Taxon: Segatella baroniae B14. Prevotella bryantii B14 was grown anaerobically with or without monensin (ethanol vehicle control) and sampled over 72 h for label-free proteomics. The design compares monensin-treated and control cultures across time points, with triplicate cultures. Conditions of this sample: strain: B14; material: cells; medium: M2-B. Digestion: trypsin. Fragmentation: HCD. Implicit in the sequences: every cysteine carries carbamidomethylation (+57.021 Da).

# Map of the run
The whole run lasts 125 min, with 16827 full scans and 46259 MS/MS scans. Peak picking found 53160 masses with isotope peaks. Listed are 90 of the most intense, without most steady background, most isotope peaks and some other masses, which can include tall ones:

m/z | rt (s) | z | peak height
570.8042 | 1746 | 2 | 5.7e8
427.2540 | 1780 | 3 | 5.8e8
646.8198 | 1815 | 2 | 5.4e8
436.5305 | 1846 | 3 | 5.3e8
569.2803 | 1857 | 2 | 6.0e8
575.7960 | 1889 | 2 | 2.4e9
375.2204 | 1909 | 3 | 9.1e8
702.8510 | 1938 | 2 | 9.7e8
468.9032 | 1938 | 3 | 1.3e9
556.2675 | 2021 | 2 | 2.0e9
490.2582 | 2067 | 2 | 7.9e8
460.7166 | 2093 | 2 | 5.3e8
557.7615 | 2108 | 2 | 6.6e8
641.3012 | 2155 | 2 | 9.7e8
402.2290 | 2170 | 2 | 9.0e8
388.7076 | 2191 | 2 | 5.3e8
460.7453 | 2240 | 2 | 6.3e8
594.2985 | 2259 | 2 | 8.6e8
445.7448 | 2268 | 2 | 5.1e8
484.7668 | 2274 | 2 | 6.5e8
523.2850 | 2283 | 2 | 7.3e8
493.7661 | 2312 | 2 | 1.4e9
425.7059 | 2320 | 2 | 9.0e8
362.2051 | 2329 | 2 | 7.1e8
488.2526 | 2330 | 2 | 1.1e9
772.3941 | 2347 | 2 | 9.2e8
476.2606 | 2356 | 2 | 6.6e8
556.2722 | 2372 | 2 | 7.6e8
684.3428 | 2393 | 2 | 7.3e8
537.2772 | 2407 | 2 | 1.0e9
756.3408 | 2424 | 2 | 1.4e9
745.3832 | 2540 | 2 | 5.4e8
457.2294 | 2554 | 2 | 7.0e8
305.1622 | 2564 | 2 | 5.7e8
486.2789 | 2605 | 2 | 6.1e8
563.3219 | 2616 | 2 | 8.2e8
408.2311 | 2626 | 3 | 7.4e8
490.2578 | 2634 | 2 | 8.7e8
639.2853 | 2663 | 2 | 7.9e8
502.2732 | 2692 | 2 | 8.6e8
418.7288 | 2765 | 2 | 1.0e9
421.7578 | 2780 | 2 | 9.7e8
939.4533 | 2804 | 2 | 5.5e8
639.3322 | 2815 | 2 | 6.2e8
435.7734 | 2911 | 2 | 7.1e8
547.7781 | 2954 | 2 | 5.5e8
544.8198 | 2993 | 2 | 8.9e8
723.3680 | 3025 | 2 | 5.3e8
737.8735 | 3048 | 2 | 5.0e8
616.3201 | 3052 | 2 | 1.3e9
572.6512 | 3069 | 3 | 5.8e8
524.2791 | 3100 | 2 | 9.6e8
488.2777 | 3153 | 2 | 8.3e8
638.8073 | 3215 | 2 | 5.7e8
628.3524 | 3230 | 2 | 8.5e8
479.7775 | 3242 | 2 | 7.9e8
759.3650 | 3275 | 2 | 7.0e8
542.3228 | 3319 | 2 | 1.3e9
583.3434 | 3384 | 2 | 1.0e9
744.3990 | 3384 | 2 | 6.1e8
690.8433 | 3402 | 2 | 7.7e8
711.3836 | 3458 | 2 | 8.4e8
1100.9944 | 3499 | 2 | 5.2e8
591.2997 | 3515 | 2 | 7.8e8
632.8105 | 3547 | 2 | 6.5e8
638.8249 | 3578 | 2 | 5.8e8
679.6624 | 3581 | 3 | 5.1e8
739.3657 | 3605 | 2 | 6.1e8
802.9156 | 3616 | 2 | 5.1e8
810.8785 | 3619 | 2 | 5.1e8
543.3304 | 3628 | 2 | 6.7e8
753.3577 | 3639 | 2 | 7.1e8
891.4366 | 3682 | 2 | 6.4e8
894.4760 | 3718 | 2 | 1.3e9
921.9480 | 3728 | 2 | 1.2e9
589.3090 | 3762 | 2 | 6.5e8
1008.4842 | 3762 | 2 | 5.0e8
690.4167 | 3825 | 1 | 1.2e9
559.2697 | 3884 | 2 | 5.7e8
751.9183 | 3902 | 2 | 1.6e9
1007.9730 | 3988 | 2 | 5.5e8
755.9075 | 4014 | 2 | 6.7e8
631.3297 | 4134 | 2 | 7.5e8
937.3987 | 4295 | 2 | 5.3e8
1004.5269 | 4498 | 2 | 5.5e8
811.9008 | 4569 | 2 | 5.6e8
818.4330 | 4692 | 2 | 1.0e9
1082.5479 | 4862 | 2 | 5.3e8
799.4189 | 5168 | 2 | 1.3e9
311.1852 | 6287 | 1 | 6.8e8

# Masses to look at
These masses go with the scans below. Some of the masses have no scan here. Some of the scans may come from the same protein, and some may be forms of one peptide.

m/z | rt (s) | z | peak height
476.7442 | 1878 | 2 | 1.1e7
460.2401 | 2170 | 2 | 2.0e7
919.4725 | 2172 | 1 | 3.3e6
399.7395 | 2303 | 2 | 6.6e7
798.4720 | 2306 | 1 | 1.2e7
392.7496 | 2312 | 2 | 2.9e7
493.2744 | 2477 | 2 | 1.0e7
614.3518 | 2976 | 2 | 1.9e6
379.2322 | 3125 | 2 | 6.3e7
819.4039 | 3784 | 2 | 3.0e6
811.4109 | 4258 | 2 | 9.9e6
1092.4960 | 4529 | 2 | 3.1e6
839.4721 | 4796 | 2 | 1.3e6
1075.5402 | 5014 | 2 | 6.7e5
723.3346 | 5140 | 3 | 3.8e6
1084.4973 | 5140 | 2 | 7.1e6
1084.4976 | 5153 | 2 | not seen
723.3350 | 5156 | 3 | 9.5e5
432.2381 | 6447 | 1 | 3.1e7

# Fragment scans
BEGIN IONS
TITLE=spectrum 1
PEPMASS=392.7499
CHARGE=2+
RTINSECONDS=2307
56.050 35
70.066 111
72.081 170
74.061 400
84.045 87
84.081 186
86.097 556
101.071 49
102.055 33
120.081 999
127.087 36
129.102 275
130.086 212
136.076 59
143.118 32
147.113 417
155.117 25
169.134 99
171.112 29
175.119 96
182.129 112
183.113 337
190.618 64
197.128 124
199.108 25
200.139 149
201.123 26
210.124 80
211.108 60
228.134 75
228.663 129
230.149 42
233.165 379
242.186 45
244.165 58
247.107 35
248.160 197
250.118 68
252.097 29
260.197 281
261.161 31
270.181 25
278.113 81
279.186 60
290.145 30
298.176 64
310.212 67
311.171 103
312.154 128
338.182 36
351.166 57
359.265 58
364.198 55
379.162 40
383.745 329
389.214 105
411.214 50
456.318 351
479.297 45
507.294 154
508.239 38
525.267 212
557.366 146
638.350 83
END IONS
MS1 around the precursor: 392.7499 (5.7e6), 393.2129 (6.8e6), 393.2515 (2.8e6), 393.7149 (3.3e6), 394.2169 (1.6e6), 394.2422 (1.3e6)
Likeliest peptide: QVTPVLK (99%)
Fragment matches:
| m/z | ion |
|---|---|
| 147.113 | y(1) |
| 260.197 | y(2) |
| 359.265 | y(3) |
| 456.318 | y(4) |
| 228.663 | y(4)++ |
| 557.366 | y(5) |
| 279.186 | y(5)++ |
| 228.134 | b(2) |
| 129.102 | y(1)-H2O |
| 130.086 | y(1)-NH3 |
| 242.186 | y(2)-H2O |
| 270.181 | y(5)-H2O++ |
| 210.124 | b(2)-H2O |
| 211.108 | b(2)-NH3 |
| 311.171 | b(3)-H2O |
| 312.154 | b(3)-NH3 |
| 507.294 | b(5)-H2O |
| 101.071 | a(1) |
| 200.139 | a(2) |
| 383.745 | precursor-H2O++ |
| 169.134 | PV-CO internal |
| 171.112 | TP-CO internal |
| 183.113 | VT-H2O internal |
| 197.128 | PV internal |
| 199.108 | TP internal |
| 201.123 | VT internal |
| 298.176 | VTP internal |
| 310.212 | PVL internal |
| 70.066 | Imm-P |
| 72.081 | Imm-V |
| 74.061 | Imm-T |
| 84.045 | Imm-Q-NH3 |
| 84.081 | Imm-K-NH3 |
| 86.097 | Imm-L/I |

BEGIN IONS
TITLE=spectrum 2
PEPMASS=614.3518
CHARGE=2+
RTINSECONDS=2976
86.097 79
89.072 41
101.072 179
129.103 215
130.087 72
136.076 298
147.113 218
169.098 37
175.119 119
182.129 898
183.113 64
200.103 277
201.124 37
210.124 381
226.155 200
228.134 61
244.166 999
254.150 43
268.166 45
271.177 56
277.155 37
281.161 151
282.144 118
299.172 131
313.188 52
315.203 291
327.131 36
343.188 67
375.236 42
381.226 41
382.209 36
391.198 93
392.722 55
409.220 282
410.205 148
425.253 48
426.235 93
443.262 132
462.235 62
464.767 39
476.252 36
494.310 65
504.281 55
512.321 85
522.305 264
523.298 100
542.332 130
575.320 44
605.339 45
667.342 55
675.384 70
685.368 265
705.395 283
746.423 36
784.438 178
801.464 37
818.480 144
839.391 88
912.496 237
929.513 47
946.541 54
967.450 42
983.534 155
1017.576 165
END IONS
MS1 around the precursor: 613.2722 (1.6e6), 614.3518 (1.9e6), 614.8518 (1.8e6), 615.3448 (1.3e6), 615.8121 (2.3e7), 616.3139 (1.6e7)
Likeliest peptide: no confident match

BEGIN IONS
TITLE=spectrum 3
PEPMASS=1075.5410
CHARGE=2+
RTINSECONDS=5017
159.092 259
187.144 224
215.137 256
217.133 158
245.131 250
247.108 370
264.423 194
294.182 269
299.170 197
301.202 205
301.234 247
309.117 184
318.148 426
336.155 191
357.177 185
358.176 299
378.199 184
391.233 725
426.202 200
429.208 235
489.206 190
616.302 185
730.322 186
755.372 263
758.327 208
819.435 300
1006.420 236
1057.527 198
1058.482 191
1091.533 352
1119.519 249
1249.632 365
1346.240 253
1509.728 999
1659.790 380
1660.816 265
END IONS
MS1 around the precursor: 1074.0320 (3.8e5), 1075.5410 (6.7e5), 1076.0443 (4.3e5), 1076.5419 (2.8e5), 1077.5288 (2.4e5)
Likeliest peptide: not identified

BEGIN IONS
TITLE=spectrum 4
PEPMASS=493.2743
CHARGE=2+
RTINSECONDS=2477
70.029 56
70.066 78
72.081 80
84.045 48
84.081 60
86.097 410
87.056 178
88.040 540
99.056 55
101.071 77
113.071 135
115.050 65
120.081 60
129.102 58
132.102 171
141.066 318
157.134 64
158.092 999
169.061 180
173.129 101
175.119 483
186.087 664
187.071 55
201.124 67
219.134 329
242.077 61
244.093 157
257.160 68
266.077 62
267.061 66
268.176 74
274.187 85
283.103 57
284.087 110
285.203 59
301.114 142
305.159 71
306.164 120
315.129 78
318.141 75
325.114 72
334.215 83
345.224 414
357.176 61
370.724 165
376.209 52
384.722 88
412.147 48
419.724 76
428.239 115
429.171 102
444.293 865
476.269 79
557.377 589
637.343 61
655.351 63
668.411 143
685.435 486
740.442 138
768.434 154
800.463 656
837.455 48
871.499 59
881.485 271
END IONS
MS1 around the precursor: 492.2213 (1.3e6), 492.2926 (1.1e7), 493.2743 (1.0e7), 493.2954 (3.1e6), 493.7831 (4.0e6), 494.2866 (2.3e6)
Likeliest peptide: NADQIVAVR (99%)
Fragment matches:
| m/z | ion |
|---|---|
| 175.119 | y(1) |
| 274.187 | y(2) |
| 345.224 | y(3) |
| 444.293 | y(4) |
| 557.377 | y(5) |
| 685.435 | y(6) |
| 800.463 | y(7) |
| 871.499 | y(8) |
| 186.087 | b(2) |
| 301.114 | b(3) |
| 429.171 | b(4) |
| 257.160 | y(2)-NH3 |
| 668.411 | y(6)-NH3 |
| 169.061 | b(2)-NH3 |
| 283.103 | b(3)-H2O |
| 284.087 | b(3)-NH3 |
| 412.147 | b(4)-NH3 |
| 87.056 | a(1) |
| 158.092 | a(2) |
| 187.071 | AD internal |
| 244.093 | DQ internal |
| 315.129 | ADQ internal |
| 357.176 | DQI internal |
| 72.081 | Imm-V |
| 84.045 | Imm-Q-NH3 |
| 86.097 | Imm-L/I |
| 88.040 | Imm-D |
| 101.071 | Imm-Q |

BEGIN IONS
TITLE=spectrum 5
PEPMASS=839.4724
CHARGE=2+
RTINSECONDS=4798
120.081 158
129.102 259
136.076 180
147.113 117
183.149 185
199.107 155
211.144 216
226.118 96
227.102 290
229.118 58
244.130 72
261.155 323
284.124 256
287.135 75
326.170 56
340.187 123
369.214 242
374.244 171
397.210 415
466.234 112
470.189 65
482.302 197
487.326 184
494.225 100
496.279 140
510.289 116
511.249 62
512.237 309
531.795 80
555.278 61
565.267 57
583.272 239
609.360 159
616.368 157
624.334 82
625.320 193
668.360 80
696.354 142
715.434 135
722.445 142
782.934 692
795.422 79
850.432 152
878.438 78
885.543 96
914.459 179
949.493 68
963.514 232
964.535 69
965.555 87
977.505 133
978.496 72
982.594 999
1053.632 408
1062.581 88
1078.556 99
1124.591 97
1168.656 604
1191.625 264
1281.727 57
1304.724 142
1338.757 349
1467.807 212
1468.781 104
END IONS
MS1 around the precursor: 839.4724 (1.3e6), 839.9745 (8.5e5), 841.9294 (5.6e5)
Likeliest peptide: IPEGIDAPGIVELLNK (99%)
Fragment matches:
| m/z | ion |
|---|---|
| 147.113 | y(1) |
| 261.155 | y(2) |
| 374.244 | y(3) |
| 487.326 | y(4) |
| 616.368 | y(5) |
| 715.434 | y(6) |
| 885.543 | y(8) |
| 982.594 | y(9) |
| 1053.632 | y(10) |
| 1168.656 | y(11) |
| 1338.757 | y(13) |
| 1467.807 | y(14) |
| 782.934 | y(15)++ |
| 211.144 | b(2) |
| 340.187 | b(3) |
| 397.210 | b(4) |
| 510.289 | b(5) |
| 625.320 | b(6) |
| 696.354 | b(7) |
| 850.432 | b(9) |
| 963.514 | b(10) |
| 1062.581 | b(11) |
| 1191.625 | b(12) |
| 1304.724 | b(13) |
| 129.102 | y(1)-H2O |
| 244.130 | y(2)-NH3 |
| 183.149 | a(2) |
| 369.214 | a(4) |
| 668.360 | a(7) |
| 199.107 | PE-CO internal |
| 226.118 | APG internal |
| 227.102 | PE internal |
| 229.118 | ID internal |
| 284.124 | PEG internal |
| 496.279 | PGIVE internal |
| 512.237 | PEGID internal |
| 583.272 | PEGIDA internal |
| 609.360 | PGIVEL internal |

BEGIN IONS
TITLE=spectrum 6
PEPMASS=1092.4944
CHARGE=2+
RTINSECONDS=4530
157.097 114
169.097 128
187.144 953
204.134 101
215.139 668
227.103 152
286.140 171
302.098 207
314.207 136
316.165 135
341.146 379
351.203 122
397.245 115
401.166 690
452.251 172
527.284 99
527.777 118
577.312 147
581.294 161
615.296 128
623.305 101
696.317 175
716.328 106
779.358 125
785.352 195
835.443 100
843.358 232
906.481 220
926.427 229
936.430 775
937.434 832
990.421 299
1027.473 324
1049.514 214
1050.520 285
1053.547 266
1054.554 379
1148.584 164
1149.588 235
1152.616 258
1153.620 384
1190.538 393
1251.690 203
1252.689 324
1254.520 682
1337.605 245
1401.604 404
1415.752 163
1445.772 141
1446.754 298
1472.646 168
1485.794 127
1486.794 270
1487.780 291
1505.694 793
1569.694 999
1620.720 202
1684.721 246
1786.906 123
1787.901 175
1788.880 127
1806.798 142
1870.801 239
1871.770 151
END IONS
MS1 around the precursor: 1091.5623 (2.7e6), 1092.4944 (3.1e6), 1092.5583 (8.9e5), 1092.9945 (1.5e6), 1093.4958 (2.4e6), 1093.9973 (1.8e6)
Likeliest peptide: TIVGEDPAFYTFM(+15.99)DETFGK (99%)
Fragment matches:
| m/z | ion |
|---|---|
| 204.134 | y(2) |
| 351.203 | y(3) |
| 452.251 | y(4) |
| 581.294 | y(5) |
| 696.317 | y(6) |
| 843.358 | y(7) |
| 990.421 | y(8) |
| 1254.520 | y(10) |
| 1401.604 | y(11) |
| 1472.646 | y(12) |
| 1569.694 | y(13) |
| 785.352 | y(13)++ |
| 1684.721 | y(14) |
| 1870.801 | y(16) |
| 215.139 | b(2) |
| 314.207 | b(3) |
| 615.296 | b(6) |
| 779.358 | y(7)-CH4SO |
| 926.427 | y(8)-CH4SO |
| 1027.473 | y(9)-CH4SO |
| 1190.538 | y(10)-CH4SO |
| 1337.605 | y(11)-CH4SO |
| 1505.694 | y(13)-CH4SO |
| 1620.720 | y(14)-CH4SO |
| 1806.798 | y(16)-CH4SO |
| 187.144 | a(2) |
| 286.140 | VGE internal |
| 302.098 | GED internal |
| 316.165 | PAF internal |
| 401.166 | VGED internal |
Looks chimeric with: LITHQNQAFVVYAPENPSIVIPSEAEFEK (3+), giving y(5) 623.305, b(7) 835.443, b(8) 906.481, y(8) 936.430, y(9) 1049.514, b(9) 1053.547, y(10) 1148.584, b(10) 1152.616, b(11) 1251.690, b(13) 1485.794

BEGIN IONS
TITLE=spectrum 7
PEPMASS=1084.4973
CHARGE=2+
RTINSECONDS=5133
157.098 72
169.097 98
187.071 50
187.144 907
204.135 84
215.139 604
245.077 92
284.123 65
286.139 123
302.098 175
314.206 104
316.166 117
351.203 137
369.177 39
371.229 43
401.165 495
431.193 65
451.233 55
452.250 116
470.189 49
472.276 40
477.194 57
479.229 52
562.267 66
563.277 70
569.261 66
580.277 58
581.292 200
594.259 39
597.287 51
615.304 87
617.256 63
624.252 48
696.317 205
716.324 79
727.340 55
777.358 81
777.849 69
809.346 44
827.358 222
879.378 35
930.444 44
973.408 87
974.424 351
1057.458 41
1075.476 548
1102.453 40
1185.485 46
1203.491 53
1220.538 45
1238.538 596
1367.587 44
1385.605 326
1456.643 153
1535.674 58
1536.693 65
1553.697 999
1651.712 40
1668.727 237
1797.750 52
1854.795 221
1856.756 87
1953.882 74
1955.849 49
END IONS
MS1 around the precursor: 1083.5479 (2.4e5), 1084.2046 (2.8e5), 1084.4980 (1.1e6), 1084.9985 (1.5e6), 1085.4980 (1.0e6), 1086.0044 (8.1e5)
Relative to scan 6, this peptide measures about 15.99 Da lighter. Shared peaks include that scan's b(2), b(3), b(6), y(2), y(3), y(4), y(5) and y(6). Shifted by that mass: scan 6's y(7) to 827.358, y(8) to 974.424, y(10) to 1238.538, y(11) to 1385.605, y(12) to 1456.643.
Likeliest peptide: TIVGEDPAFYTFMDETFGK (99%)
Fragment matches:
| m/z | ion |
|---|---|
| 204.135 | y(2) |
| 351.203 | y(3) |
| 452.250 | y(4) |
| 581.292 | y(5) |
| 696.317 | y(6) |
| 827.358 | y(7) |
| 974.424 | y(8) |
| 1075.476 | y(9) |
| 1238.538 | y(10) |
| 1385.605 | y(11) |
| 1456.643 | y(12) |
| 1553.697 | y(13) |
| 777.358 | y(13)++ |
| 1668.727 | y(14) |
| 1797.750 | y(15) |
| 1854.795 | y(16) |
| 215.139 | b(2) |
| 314.206 | b(3) |
| 371.229 | b(4) |
| 615.304 | b(6) |
| 930.444 | b(9) |
| 563.277 | y(5)-H2O |
| 809.346 | y(7)-H2O |
| 1057.458 | y(9)-H2O |
| 1220.538 | y(10)-H2O |
| 1367.587 | y(11)-H2O |
| 1535.674 | y(13)-H2O |
| 1651.712 | y(14)-NH3 |
| 597.287 | b(6)-H2O |
| 187.144 | a(2) |
| 157.098 | VG internal |
| 169.097 | PA internal |
| 187.071 | GE internal |
| 245.077 | ED internal |
| 284.123 | DPA internal |
| 286.139 | VGE internal |
| 302.098 | GED internal |
| 316.166 | PAF internal |
| 401.165 | VGED internal |
| 431.193 | DPAF internal |
| 479.229 | PAFY internal |
| 580.277 | PAFYT internal |
| 727.340 | PAFYTF internal |

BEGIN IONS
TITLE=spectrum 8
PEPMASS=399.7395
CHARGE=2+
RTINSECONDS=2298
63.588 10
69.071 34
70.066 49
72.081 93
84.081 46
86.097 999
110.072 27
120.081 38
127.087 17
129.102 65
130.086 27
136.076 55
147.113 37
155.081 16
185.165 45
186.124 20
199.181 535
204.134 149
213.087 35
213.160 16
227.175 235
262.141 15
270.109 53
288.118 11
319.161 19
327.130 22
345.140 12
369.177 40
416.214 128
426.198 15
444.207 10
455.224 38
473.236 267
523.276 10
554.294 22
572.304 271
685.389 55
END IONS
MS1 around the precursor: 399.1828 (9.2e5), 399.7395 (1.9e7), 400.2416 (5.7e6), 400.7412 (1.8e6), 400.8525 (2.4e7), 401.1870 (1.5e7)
Likeliest peptide: ILVGPDGK (99%)
Fragment matches:
| m/z | ion |
|---|---|
| 147.113 | y(1) |
| 204.134 | y(2) |
| 319.161 | y(3) |
| 416.214 | y(4) |
| 473.236 | y(5) |
| 572.304 | y(6) |
| 685.389 | y(7) |
| 227.175 | b(2) |
| 129.102 | y(1)-H2O |
| 130.086 | y(1)-NH3 |
| 186.124 | y(2)-H2O |
| 455.224 | y(5)-H2O |
| 554.294 | y(6)-H2O |
| 199.181 | a(2) |
| 127.087 | GP-CO internal |
| 155.081 | GP internal |
| 185.165 | LV-CO internal |
| 213.087 | PD internal |
| 213.160 | LV internal |
| 270.109 | GPD internal |
| 327.130 | GPDG internal |
| 369.177 | VGPD internal |
| 70.066 | Imm-P |
| 72.081 | Imm-V |
| 84.081 | Imm-K-NH3 |
| 86.097 | Imm-L/I |

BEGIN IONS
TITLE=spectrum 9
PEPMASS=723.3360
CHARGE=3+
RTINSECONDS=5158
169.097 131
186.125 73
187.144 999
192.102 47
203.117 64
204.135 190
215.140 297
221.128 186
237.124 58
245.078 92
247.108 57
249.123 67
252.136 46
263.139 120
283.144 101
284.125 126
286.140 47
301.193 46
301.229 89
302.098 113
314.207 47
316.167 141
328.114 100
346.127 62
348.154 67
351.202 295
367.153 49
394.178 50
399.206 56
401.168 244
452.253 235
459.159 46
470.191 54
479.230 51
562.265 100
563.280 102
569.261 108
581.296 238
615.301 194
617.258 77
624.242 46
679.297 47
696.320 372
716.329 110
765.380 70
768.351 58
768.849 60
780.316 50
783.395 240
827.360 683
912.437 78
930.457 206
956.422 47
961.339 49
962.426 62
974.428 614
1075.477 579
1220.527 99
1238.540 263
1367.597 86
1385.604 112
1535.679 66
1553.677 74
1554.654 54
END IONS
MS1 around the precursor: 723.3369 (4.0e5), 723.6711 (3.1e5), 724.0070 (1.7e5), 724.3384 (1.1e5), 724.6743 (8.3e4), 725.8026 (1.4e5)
Same neutral mass as scan 7, at another charge and at about the same time. Recurring here: that scan's y(4), y(5), y(6), y(7), y(8), y(9), y(10) and y(11).
Likeliest peptide: TIVGEDPAFYTFMDETFGK (99%)
Fragment matches:
| m/z | ion |
|---|---|
| 204.135 | y(2) |
| 351.202 | y(3) |
| 452.253 | y(4) |
| 581.296 | y(5) |
| 696.320 | y(6) |
| 827.360 | y(7) |
| 974.428 | y(8) |
| 1075.477 | y(9) |
| 1238.540 | y(10) |
| 1385.604 | y(11) |
| 215.140 | b(2) |
| 314.207 | b(3) |
| 615.301 | b(6) |
| 783.395 | b(8) |
| 930.457 | b(9) |
| 186.125 | y(2)-H2O |
| 563.280 | y(5)-H2O |
| 679.297 | y(6)-NH3 |
| 956.422 | y(8)-H2O |
| 1220.527 | y(10)-H2O |
| 1367.597 | y(11)-H2O |
| 1535.679 | y(13)-H2O |
| 768.351 | y(13)-H2O++ |
| 768.849 | y(13)-NH3++ |
| 765.380 | b(8)-H2O |
| 912.437 | b(9)-H2O |
| 187.144 | a(2) |
| 169.097 | PA internal |
| 221.128 | TF-CO internal |
| 245.078 | ED internal |
| 249.123 | TF internal |
| 284.125 | DPA internal |
| 286.140 | VGE internal |
| 302.098 | GED internal |
| 316.167 | PAF internal |
| 328.114 | DET-H2O internal |
| 346.127 | DET internal |
| 401.168 | VGED internal |
| 479.230 | PAFY internal |

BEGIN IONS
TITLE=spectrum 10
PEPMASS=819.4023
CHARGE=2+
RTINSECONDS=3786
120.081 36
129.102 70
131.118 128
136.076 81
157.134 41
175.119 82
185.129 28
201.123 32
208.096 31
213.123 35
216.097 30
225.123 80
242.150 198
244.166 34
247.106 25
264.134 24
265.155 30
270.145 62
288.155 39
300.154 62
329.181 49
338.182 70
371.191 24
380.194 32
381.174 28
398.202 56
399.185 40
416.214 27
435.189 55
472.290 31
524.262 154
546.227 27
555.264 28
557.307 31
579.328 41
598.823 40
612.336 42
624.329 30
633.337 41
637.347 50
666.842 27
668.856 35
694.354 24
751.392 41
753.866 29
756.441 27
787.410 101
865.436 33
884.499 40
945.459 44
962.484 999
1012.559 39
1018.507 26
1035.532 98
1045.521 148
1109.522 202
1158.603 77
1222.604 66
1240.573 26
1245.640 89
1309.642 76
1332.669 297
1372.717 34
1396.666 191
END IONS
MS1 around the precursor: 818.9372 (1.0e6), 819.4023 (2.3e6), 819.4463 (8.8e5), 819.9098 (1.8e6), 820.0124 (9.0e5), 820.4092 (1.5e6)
Likeliest peptide: LQSSLM(+15.99)PNNIWYR (90%)
Fragment matches:
| m/z | ion |
|---|---|
| 175.119 | y(1) |
| 338.182 | y(2) |
| 524.262 | y(3) |
| 637.347 | y(4) |
| 751.392 | y(5) |
| 865.436 | y(6) |
| 962.484 | y(7) |
| 1109.522 | y(8) |
| 555.264 | y(8)++ |
| 1222.604 | y(9) |
| 1309.642 | y(10) |
| 1396.666 | y(11) |
| 242.150 | b(2) |
| 329.181 | b(3) |
| 416.214 | b(4) |
| 945.459 | y(7)-NH3 |
| 1045.521 | y(8)-CH4SO |
| 1158.603 | y(9)-CH4SO |
| 1245.640 | y(10)-CH4SO |
| 1332.669 | y(11)-CH4SO |
| 753.866 | y(12)-H2O++ |
| 225.123 | b(2)-NH3 |
| 398.202 | b(4)-H2O |
| 399.185 | b(4)-NH3 |
| 612.336 | b(6)-CH4SO |
| 787.410 | precursor-CH4SO++ |
| 201.123 | SL internal |
| 216.097 | QS internal |
| 270.145 | SSL-H2O internal |
| 288.155 | SSL internal |
| 435.189 | SSLM(+15.99) internal |
| 136.076 | Imm-Y |

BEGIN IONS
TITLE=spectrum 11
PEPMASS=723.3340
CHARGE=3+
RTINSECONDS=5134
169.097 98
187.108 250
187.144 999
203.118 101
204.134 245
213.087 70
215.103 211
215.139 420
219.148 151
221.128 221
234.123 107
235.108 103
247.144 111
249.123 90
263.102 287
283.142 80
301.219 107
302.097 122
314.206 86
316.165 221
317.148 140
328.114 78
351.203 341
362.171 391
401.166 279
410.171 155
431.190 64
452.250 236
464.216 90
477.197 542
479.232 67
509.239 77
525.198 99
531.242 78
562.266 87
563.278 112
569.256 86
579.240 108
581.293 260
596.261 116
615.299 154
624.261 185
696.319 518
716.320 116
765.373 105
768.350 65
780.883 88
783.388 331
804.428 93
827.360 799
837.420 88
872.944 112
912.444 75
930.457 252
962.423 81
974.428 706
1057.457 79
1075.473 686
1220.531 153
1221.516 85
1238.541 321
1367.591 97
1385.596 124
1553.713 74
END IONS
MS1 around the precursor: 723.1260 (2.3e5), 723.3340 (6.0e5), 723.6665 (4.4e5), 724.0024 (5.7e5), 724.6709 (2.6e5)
The same neutral mass as scan 7, in a different charge state and at about the same time. Shared peaks include that scan's y(4), y(5), y(6), y(7), y(8), y(9), y(10) and y(11).
Likeliest peptide: TIVGEDPAFYTFMDETFGK (99%)
Fragment matches:
| m/z | ion |
|---|---|
| 204.134 | y(2) |
| 351.203 | y(3) |
| 452.250 | y(4) |
| 581.293 | y(5) |
| 696.319 | y(6) |
| 827.360 | y(7) |
| 974.428 | y(8) |
| 1075.473 | y(9) |
| 1238.541 | y(10) |
| 1385.596 | y(11) |
| 215.139 | b(2) |
| 314.206 | b(3) |
| 615.299 | b(6) |
| 783.388 | b(8) |
| 930.457 | b(9) |
| 187.108 | y(2)-NH3 |
| 563.278 | y(5)-H2O |
| 1057.457 | y(9)-H2O |
| 1220.531 | y(10)-H2O |
| 1221.516 | y(10)-NH3 |
| 1367.591 | y(11)-H2O |
| 768.350 | y(13)-H2O++ |
| 765.373 | b(8)-H2O |
| 912.444 | b(9)-H2O |
| 187.144 | a(2) |
| 169.097 | PA internal |
| 213.087 | DP internal |
| 221.128 | TF-CO internal |
| 249.123 | TF internal |
| 302.097 | GED internal |
| 316.165 | PAF internal |
| 401.166 | VGED internal |
| 431.190 | DPAF internal |
| 479.232 | PAFY internal |

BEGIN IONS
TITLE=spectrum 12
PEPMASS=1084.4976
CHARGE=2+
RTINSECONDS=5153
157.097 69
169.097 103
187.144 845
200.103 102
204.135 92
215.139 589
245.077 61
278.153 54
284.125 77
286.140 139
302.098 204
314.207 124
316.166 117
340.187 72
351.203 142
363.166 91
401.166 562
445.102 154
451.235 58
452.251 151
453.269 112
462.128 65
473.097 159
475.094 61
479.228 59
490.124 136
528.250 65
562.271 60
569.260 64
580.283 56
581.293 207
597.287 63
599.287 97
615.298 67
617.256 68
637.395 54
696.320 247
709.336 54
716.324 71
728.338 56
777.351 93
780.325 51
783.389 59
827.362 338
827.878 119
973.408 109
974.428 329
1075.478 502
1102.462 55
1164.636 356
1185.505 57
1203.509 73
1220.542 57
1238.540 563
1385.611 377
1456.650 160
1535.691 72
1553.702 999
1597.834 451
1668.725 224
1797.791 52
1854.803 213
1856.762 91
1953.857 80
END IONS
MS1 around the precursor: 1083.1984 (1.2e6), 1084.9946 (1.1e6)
Same neutral mass as scan 11, in a different charge state and at about the same time. Recurring here: scan 11's y(4), y(5), y(6), y(7), y(8), y(9), y(10) and y(11).
Likeliest peptide: TIVGEDPAFYTFMDETFGK (99%)
Fragment matches:
| m/z | ion |
|---|---|
| 204.135 | y(2) |
| 351.203 | y(3) |
| 452.251 | y(4) |
| 581.293 | y(5) |
| 696.320 | y(6) |
| 827.362 | y(7) |
| 974.428 | y(8) |
| 1075.478 | y(9) |
| 1238.540 | y(10) |
| 1385.611 | y(11) |
| 1456.650 | y(12) |
| 1553.702 | y(13) |
| 777.351 | y(13)++ |
| 1668.725 | y(14) |
| 1854.803 | y(16) |
| 1953.857 | y(17) |
| 215.139 | b(2) |
| 314.207 | b(3) |
| 615.298 | b(6) |
| 783.389 | b(8) |
| 1535.691 | y(13)-H2O |
| 597.287 | b(6)-H2O |
| 187.144 | a(2) |
| 157.097 | VG internal |
| 169.097 | PA internal |
| 245.077 | ED internal |
| 284.125 | DPA internal |
| 286.140 | VGE internal |
| 302.098 | GED internal |
| 316.166 | PAF internal |
| 401.166 | VGED internal |
| 479.228 | PAFY internal |

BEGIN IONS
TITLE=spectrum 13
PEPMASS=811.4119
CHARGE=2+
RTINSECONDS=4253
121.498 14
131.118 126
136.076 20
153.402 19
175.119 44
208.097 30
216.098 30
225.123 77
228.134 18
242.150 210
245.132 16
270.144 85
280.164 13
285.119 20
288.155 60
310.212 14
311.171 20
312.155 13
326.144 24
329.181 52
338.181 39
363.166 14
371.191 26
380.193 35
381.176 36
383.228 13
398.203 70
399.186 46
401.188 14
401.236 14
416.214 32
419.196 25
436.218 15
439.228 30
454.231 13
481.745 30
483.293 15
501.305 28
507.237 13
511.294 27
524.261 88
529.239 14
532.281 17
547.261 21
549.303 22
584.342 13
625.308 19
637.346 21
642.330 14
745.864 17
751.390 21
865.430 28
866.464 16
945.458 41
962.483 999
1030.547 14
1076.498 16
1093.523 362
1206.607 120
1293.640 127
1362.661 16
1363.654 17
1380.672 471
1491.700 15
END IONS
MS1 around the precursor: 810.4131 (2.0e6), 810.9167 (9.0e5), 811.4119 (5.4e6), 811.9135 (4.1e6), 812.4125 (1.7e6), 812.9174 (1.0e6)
Compared with scan 10, this peptide measures about 15.98 Da lighter. Recurring here: that scan's b(4), y(1), y(2), y(3), y(4), y(5), y(6) and y(7). Moved by the same mass, divided by the ion's charge: that scan's y(8) to 1093.523, y(8)++ to 547.261, y(9) to 1206.607, y(10) to 1293.640, y(11) to 1380.672.
Likeliest peptide: LQSSLMPNNIWYR (99%)
Fragment matches:
| m/z | ion |
|---|---|
| 175.119 | y(1) |
| 338.181 | y(2) |
| 524.261 | y(3) |
| 637.346 | y(4) |
| 751.390 | y(5) |
| 865.430 | y(6) |
| 962.483 | y(7) |
| 481.745 | y(7)++ |
| 1093.523 | y(8) |
| 547.261 | y(8)++ |
| 1206.607 | y(9) |
| 1293.640 | y(10) |
| 1380.672 | y(11) |
| 242.150 | b(2) |
| 329.181 | b(3) |
| 416.214 | b(4) |
| 507.237 | y(3)-NH3 |
| 945.458 | y(7)-NH3 |
| 1076.498 | y(8)-NH3 |
| 1362.661 | y(11)-H2O |
| 1363.654 | y(11)-NH3 |
| 1491.700 | y(12)-NH3 |
| 745.864 | y(12)-H2O++ |
| 225.123 | b(2)-NH3 |
| 311.171 | b(3)-H2O |
| 312.155 | b(3)-NH3 |
| 398.203 | b(4)-H2O |
| 399.186 | b(4)-NH3 |
| 642.330 | b(6)-H2O |
| 216.098 | QS internal |
| 228.134 | NI internal |
| 245.132 | LM internal |
| 270.144 | SSL-H2O internal |
| 288.155 | SSL internal |
| 326.144 | PNN internal |
| 419.196 | SSLM internal |
| 439.228 | PNNI internal |
| 625.308 | PNNIW internal |
| 136.076 | Imm-Y |

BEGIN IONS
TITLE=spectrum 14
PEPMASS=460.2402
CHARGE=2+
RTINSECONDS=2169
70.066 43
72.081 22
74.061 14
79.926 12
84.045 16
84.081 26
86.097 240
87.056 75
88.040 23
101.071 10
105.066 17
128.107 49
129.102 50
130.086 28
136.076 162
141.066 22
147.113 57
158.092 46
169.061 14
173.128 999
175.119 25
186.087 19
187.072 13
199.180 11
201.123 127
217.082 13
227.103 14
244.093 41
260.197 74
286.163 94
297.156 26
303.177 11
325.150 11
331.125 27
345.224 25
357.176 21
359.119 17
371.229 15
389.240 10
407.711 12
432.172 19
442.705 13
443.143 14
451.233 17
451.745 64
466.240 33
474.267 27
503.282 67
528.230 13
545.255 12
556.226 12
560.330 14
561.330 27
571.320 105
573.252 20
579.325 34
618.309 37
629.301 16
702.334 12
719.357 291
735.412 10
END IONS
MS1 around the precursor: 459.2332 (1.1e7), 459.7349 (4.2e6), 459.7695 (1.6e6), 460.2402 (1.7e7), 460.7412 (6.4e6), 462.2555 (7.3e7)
Likeliest peptide: SITDNELK (99%)
Fragment matches:
| m/z | ion |
|---|---|
| 147.113 | y(1) |
| 260.197 | y(2) |
| 389.240 | y(3) |
| 503.282 | y(4) |
| 618.309 | y(5) |
| 719.357 | y(6) |
| 201.123 | b(2) |
| 129.102 | y(1)-H2O |
| 130.086 | y(1)-NH3 |
| 371.229 | y(3)-H2O |
| 702.334 | y(6)-NH3 |
| 173.128 | a(2) |
| 451.233 | precursor-H2O++ |
| 217.082 | TD internal |
| 244.093 | NE internal |
| 331.125 | TDN internal |
| 357.176 | NEL internal |
| 359.119 | DNE internal |
| 74.061 | Imm-T |
| 84.045 | Imm-E-H2O |
| 84.081 | Imm-K-NH3 |
| 86.097 | Imm-L/I |
| 87.056 | Imm-N |
| 88.040 | Imm-D |

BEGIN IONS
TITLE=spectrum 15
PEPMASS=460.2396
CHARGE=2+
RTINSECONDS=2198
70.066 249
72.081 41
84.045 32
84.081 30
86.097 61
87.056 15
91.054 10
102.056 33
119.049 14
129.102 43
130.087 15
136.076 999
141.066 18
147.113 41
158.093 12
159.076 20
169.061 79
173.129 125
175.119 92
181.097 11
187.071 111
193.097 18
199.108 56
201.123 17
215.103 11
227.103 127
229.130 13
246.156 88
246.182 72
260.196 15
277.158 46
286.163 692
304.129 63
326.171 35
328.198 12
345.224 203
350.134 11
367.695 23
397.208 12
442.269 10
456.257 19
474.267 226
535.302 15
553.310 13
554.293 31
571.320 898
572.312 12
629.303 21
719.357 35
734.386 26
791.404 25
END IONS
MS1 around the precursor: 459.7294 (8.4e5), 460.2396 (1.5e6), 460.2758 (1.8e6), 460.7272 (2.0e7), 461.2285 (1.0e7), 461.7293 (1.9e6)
The same precursor as scan 14 and at about the same time. Recurring here: that scan's b(2), y(1), y(2) and y(6).
Likeliest peptide: SITDNELK (90%)
Fragment matches:
| m/z | ion |
|---|---|
| 147.113 | y(1) |
| 260.196 | y(2) |
| 719.357 | y(6) |
| 201.123 | b(2) |
| 129.102 | y(1)-H2O |
| 130.087 | y(1)-NH3 |
| 173.129 | a(2) |
| 84.045 | Imm-E-H2O |
| 84.081 | Imm-K-NH3 |
| 86.097 | Imm-L/I |
| 87.056 | Imm-N |
| 102.056 | Imm-E |
Looks chimeric with: EGYPEVAR (2+), giving y(1) 175.119, b(2) 187.071, y(2) 246.156, y(3) 345.224, b(3) 350.134, y(4) 474.267, y(5) 571.320, y(6) 734.386, y(7) 791.404

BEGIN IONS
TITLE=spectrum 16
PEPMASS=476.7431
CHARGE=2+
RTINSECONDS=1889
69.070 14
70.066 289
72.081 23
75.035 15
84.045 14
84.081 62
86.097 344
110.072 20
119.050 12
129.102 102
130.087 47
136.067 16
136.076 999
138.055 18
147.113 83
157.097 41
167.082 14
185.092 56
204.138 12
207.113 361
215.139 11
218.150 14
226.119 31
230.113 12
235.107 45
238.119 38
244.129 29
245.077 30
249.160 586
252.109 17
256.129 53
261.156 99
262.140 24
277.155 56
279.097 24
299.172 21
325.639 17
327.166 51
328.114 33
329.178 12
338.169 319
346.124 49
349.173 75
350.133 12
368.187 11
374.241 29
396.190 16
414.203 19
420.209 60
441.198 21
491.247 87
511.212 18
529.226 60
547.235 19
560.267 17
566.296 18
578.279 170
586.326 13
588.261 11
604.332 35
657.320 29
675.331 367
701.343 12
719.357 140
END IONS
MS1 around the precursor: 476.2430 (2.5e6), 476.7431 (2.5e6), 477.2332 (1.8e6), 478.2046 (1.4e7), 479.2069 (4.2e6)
Likeliest peptide: YIPSAASDK picked at isotope +1 (99%)
Fragment matches:
| m/z | ion |
|---|---|
| 147.113 | y(1) |
| 262.140 | y(2) |
| 349.173 | y(3) |
| 420.209 | y(4) |
| 491.247 | y(5) |
| 578.279 | y(6) |
| 675.331 | y(7) |
| 338.169 | y(7)++ |
| 277.155 | b(2) |
| 129.102 | y(1)-H2O |
| 130.087 | y(1)-NH3 |
| 244.129 | y(2)-H2O |
| 560.267 | y(6)-H2O |
| 657.320 | y(7)-H2O |
| 249.160 | a(2) |
| 157.097 | PS-CO internal |
| 167.082 | PS-H2O internal |
| 185.092 | PS internal |
| 230.113 | SAA internal |
| 238.119 | PSA-H2O internal |
| 256.129 | PSA internal |
| 327.166 | PSAA internal |
| 529.226 | PSAASD internal |
| 70.066 | Imm-P |
| 84.081 | Imm-K-NH3 |
| 86.097 | Imm-L/I |
| 136.076 | Imm-Y |

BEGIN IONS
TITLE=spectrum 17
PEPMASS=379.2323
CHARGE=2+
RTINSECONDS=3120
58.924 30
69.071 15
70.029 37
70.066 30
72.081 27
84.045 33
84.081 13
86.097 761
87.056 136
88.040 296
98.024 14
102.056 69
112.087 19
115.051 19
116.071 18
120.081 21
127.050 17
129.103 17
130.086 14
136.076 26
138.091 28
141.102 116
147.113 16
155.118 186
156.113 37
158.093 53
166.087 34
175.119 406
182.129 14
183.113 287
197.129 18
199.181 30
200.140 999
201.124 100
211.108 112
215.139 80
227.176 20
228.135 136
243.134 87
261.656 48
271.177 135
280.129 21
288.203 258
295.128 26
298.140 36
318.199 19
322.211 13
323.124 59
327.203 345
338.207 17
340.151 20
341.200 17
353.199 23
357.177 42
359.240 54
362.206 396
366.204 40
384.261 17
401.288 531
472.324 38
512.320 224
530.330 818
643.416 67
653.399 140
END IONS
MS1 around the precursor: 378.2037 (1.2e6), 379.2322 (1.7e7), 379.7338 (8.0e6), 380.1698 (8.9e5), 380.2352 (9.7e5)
Likeliest peptide: unknown

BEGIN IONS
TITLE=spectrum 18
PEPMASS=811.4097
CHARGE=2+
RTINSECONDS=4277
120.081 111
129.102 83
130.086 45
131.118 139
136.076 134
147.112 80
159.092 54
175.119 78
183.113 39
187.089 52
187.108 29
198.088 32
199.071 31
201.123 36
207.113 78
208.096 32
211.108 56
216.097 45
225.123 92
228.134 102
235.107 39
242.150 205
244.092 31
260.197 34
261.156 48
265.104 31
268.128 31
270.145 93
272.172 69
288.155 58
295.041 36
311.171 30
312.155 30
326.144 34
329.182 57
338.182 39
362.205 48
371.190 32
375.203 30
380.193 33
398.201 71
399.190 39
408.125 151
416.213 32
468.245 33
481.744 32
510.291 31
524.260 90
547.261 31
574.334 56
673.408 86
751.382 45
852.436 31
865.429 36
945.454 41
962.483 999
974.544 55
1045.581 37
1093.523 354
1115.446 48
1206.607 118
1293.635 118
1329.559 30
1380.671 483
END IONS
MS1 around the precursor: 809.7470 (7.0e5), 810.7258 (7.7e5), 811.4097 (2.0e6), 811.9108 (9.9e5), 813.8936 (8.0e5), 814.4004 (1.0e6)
Same precursor as scan 13 and at about the same time. The peaks in common include scan 13's y(6), y(7), y(7)++, y(8), y(8)++, y(9), y(10) and y(11).
Likeliest peptide: LQSSLMPNNIWYR (99%)
Fragment matches:
| m/z | ion |
|---|---|
| 175.119 | y(1) |
| 338.182 | y(2) |
| 524.260 | y(3) |
| 751.382 | y(5) |
| 865.429 | y(6) |
| 962.483 | y(7) |
| 481.744 | y(7)++ |
| 1093.523 | y(8) |
| 547.261 | y(8)++ |
| 1206.607 | y(9) |
| 1293.635 | y(10) |
| 1380.671 | y(11) |
| 242.150 | b(2) |
| 329.182 | b(3) |
| 416.213 | b(4) |
| 945.454 | y(7)-NH3 |
| 225.123 | b(2)-NH3 |
| 311.171 | b(3)-H2O |
| 312.155 | b(3)-NH3 |
| 398.201 | b(4)-H2O |
| 399.190 | b(4)-NH3 |
| 183.113 | SL-H2O internal |
| 198.088 | QS-H2O internal |
| 201.123 | SL internal |
| 216.097 | QS internal |
| 228.134 | NI internal |
| 270.145 | SSL-H2O internal |
| 288.155 | SSL internal |
| 326.144 | PNN internal |
| 136.076 | Imm-Y |
| 159.092 | Imm-W |

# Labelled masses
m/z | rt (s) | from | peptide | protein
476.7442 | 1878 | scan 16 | YIPSAASDK picked at isotope +1 | Uncharacterized protein (D8DVC3)
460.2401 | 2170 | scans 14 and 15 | SITDNELK | Uncharacterized protein (D8DVC3)
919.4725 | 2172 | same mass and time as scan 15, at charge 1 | SITDNELK | Uncharacterized protein (D8DVC3)
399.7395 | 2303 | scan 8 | ILVGPDGK | Putative alkyl hydroperoxide reductase/ Thiol specific antioxidant/ Mal allergen (D8DUR3)
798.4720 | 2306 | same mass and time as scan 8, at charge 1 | ILVGPDGK | Putative alkyl hydroperoxide reductase/ Thiol specific antioxidant/ Mal allergen (D8DUR3)
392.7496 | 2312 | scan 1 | QVTPVLK | Uncharacterized protein (D8DVC3)
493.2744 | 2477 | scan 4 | NADQIVAVR | Phosphoesterase (D8DWG5)
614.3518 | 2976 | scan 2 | unassigned | -
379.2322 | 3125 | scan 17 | unassigned | -
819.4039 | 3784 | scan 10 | LQSSLM(+15.99)PNNIWYR | Uncharacterized protein (D8DVC3)
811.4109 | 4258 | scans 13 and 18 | LQSSLMPNNIWYR | Uncharacterized protein (D8DVC3)
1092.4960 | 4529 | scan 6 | TIVGEDPAFYTFM(+15.99)DETFGK | Putative alkyl hydroperoxide reductase/ Thiol specific antioxidant/ Mal allergen (D8DUR3)
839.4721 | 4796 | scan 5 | IPEGIDAPGIVELLNK | Phosphoesterase (D8DWG5)
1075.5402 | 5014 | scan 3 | unassigned | -
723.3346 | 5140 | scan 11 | TIVGEDPAFYTFMDETFGK | Putative alkyl hydroperoxide reductase/ Thiol specific antioxidant/ Mal allergen (D8DUR3)
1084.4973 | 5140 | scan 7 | TIVGEDPAFYTFMDETFGK | Putative alkyl hydroperoxide reductase/ Thiol specific antioxidant/ Mal allergen (D8DUR3)
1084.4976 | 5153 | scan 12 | TIVGEDPAFYTFMDETFGK | Putative alkyl hydroperoxide reductase/ Thiol specific antioxidant/ Mal allergen (D8DUR3)
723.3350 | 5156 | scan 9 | TIVGEDPAFYTFMDETFGK | Putative alkyl hydroperoxide reductase/ Thiol specific antioxidant/ Mal allergen (D8DUR3)
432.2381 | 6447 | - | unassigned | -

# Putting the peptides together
- Scans 1, 10, 13, 14, 15, 16 and 18: 4 peptides of Uncharacterized protein (PBR_0923, D8DVC3, Segatella baroniae). These scans cover residues 81-88, 94-100, 170-182 and 185-193 of its 193 residues.
- Scans 4 and 5: 2 peptides of Phosphoesterase (PBR_1998, D8DWG5, Segatella baroniae). These scans cover residues 46-70 of its 180 residues.
- Scans 6, 7, 8, 9, 11 and 12: 2 peptides of Putative alkyl hydroperoxide reductase/ Thiol specific antioxidant/ Mal allergen (PBR_1814, D8DUR3, Segatella baroniae). These scans cover residues 320-327 and 331-349 of its 349 residues.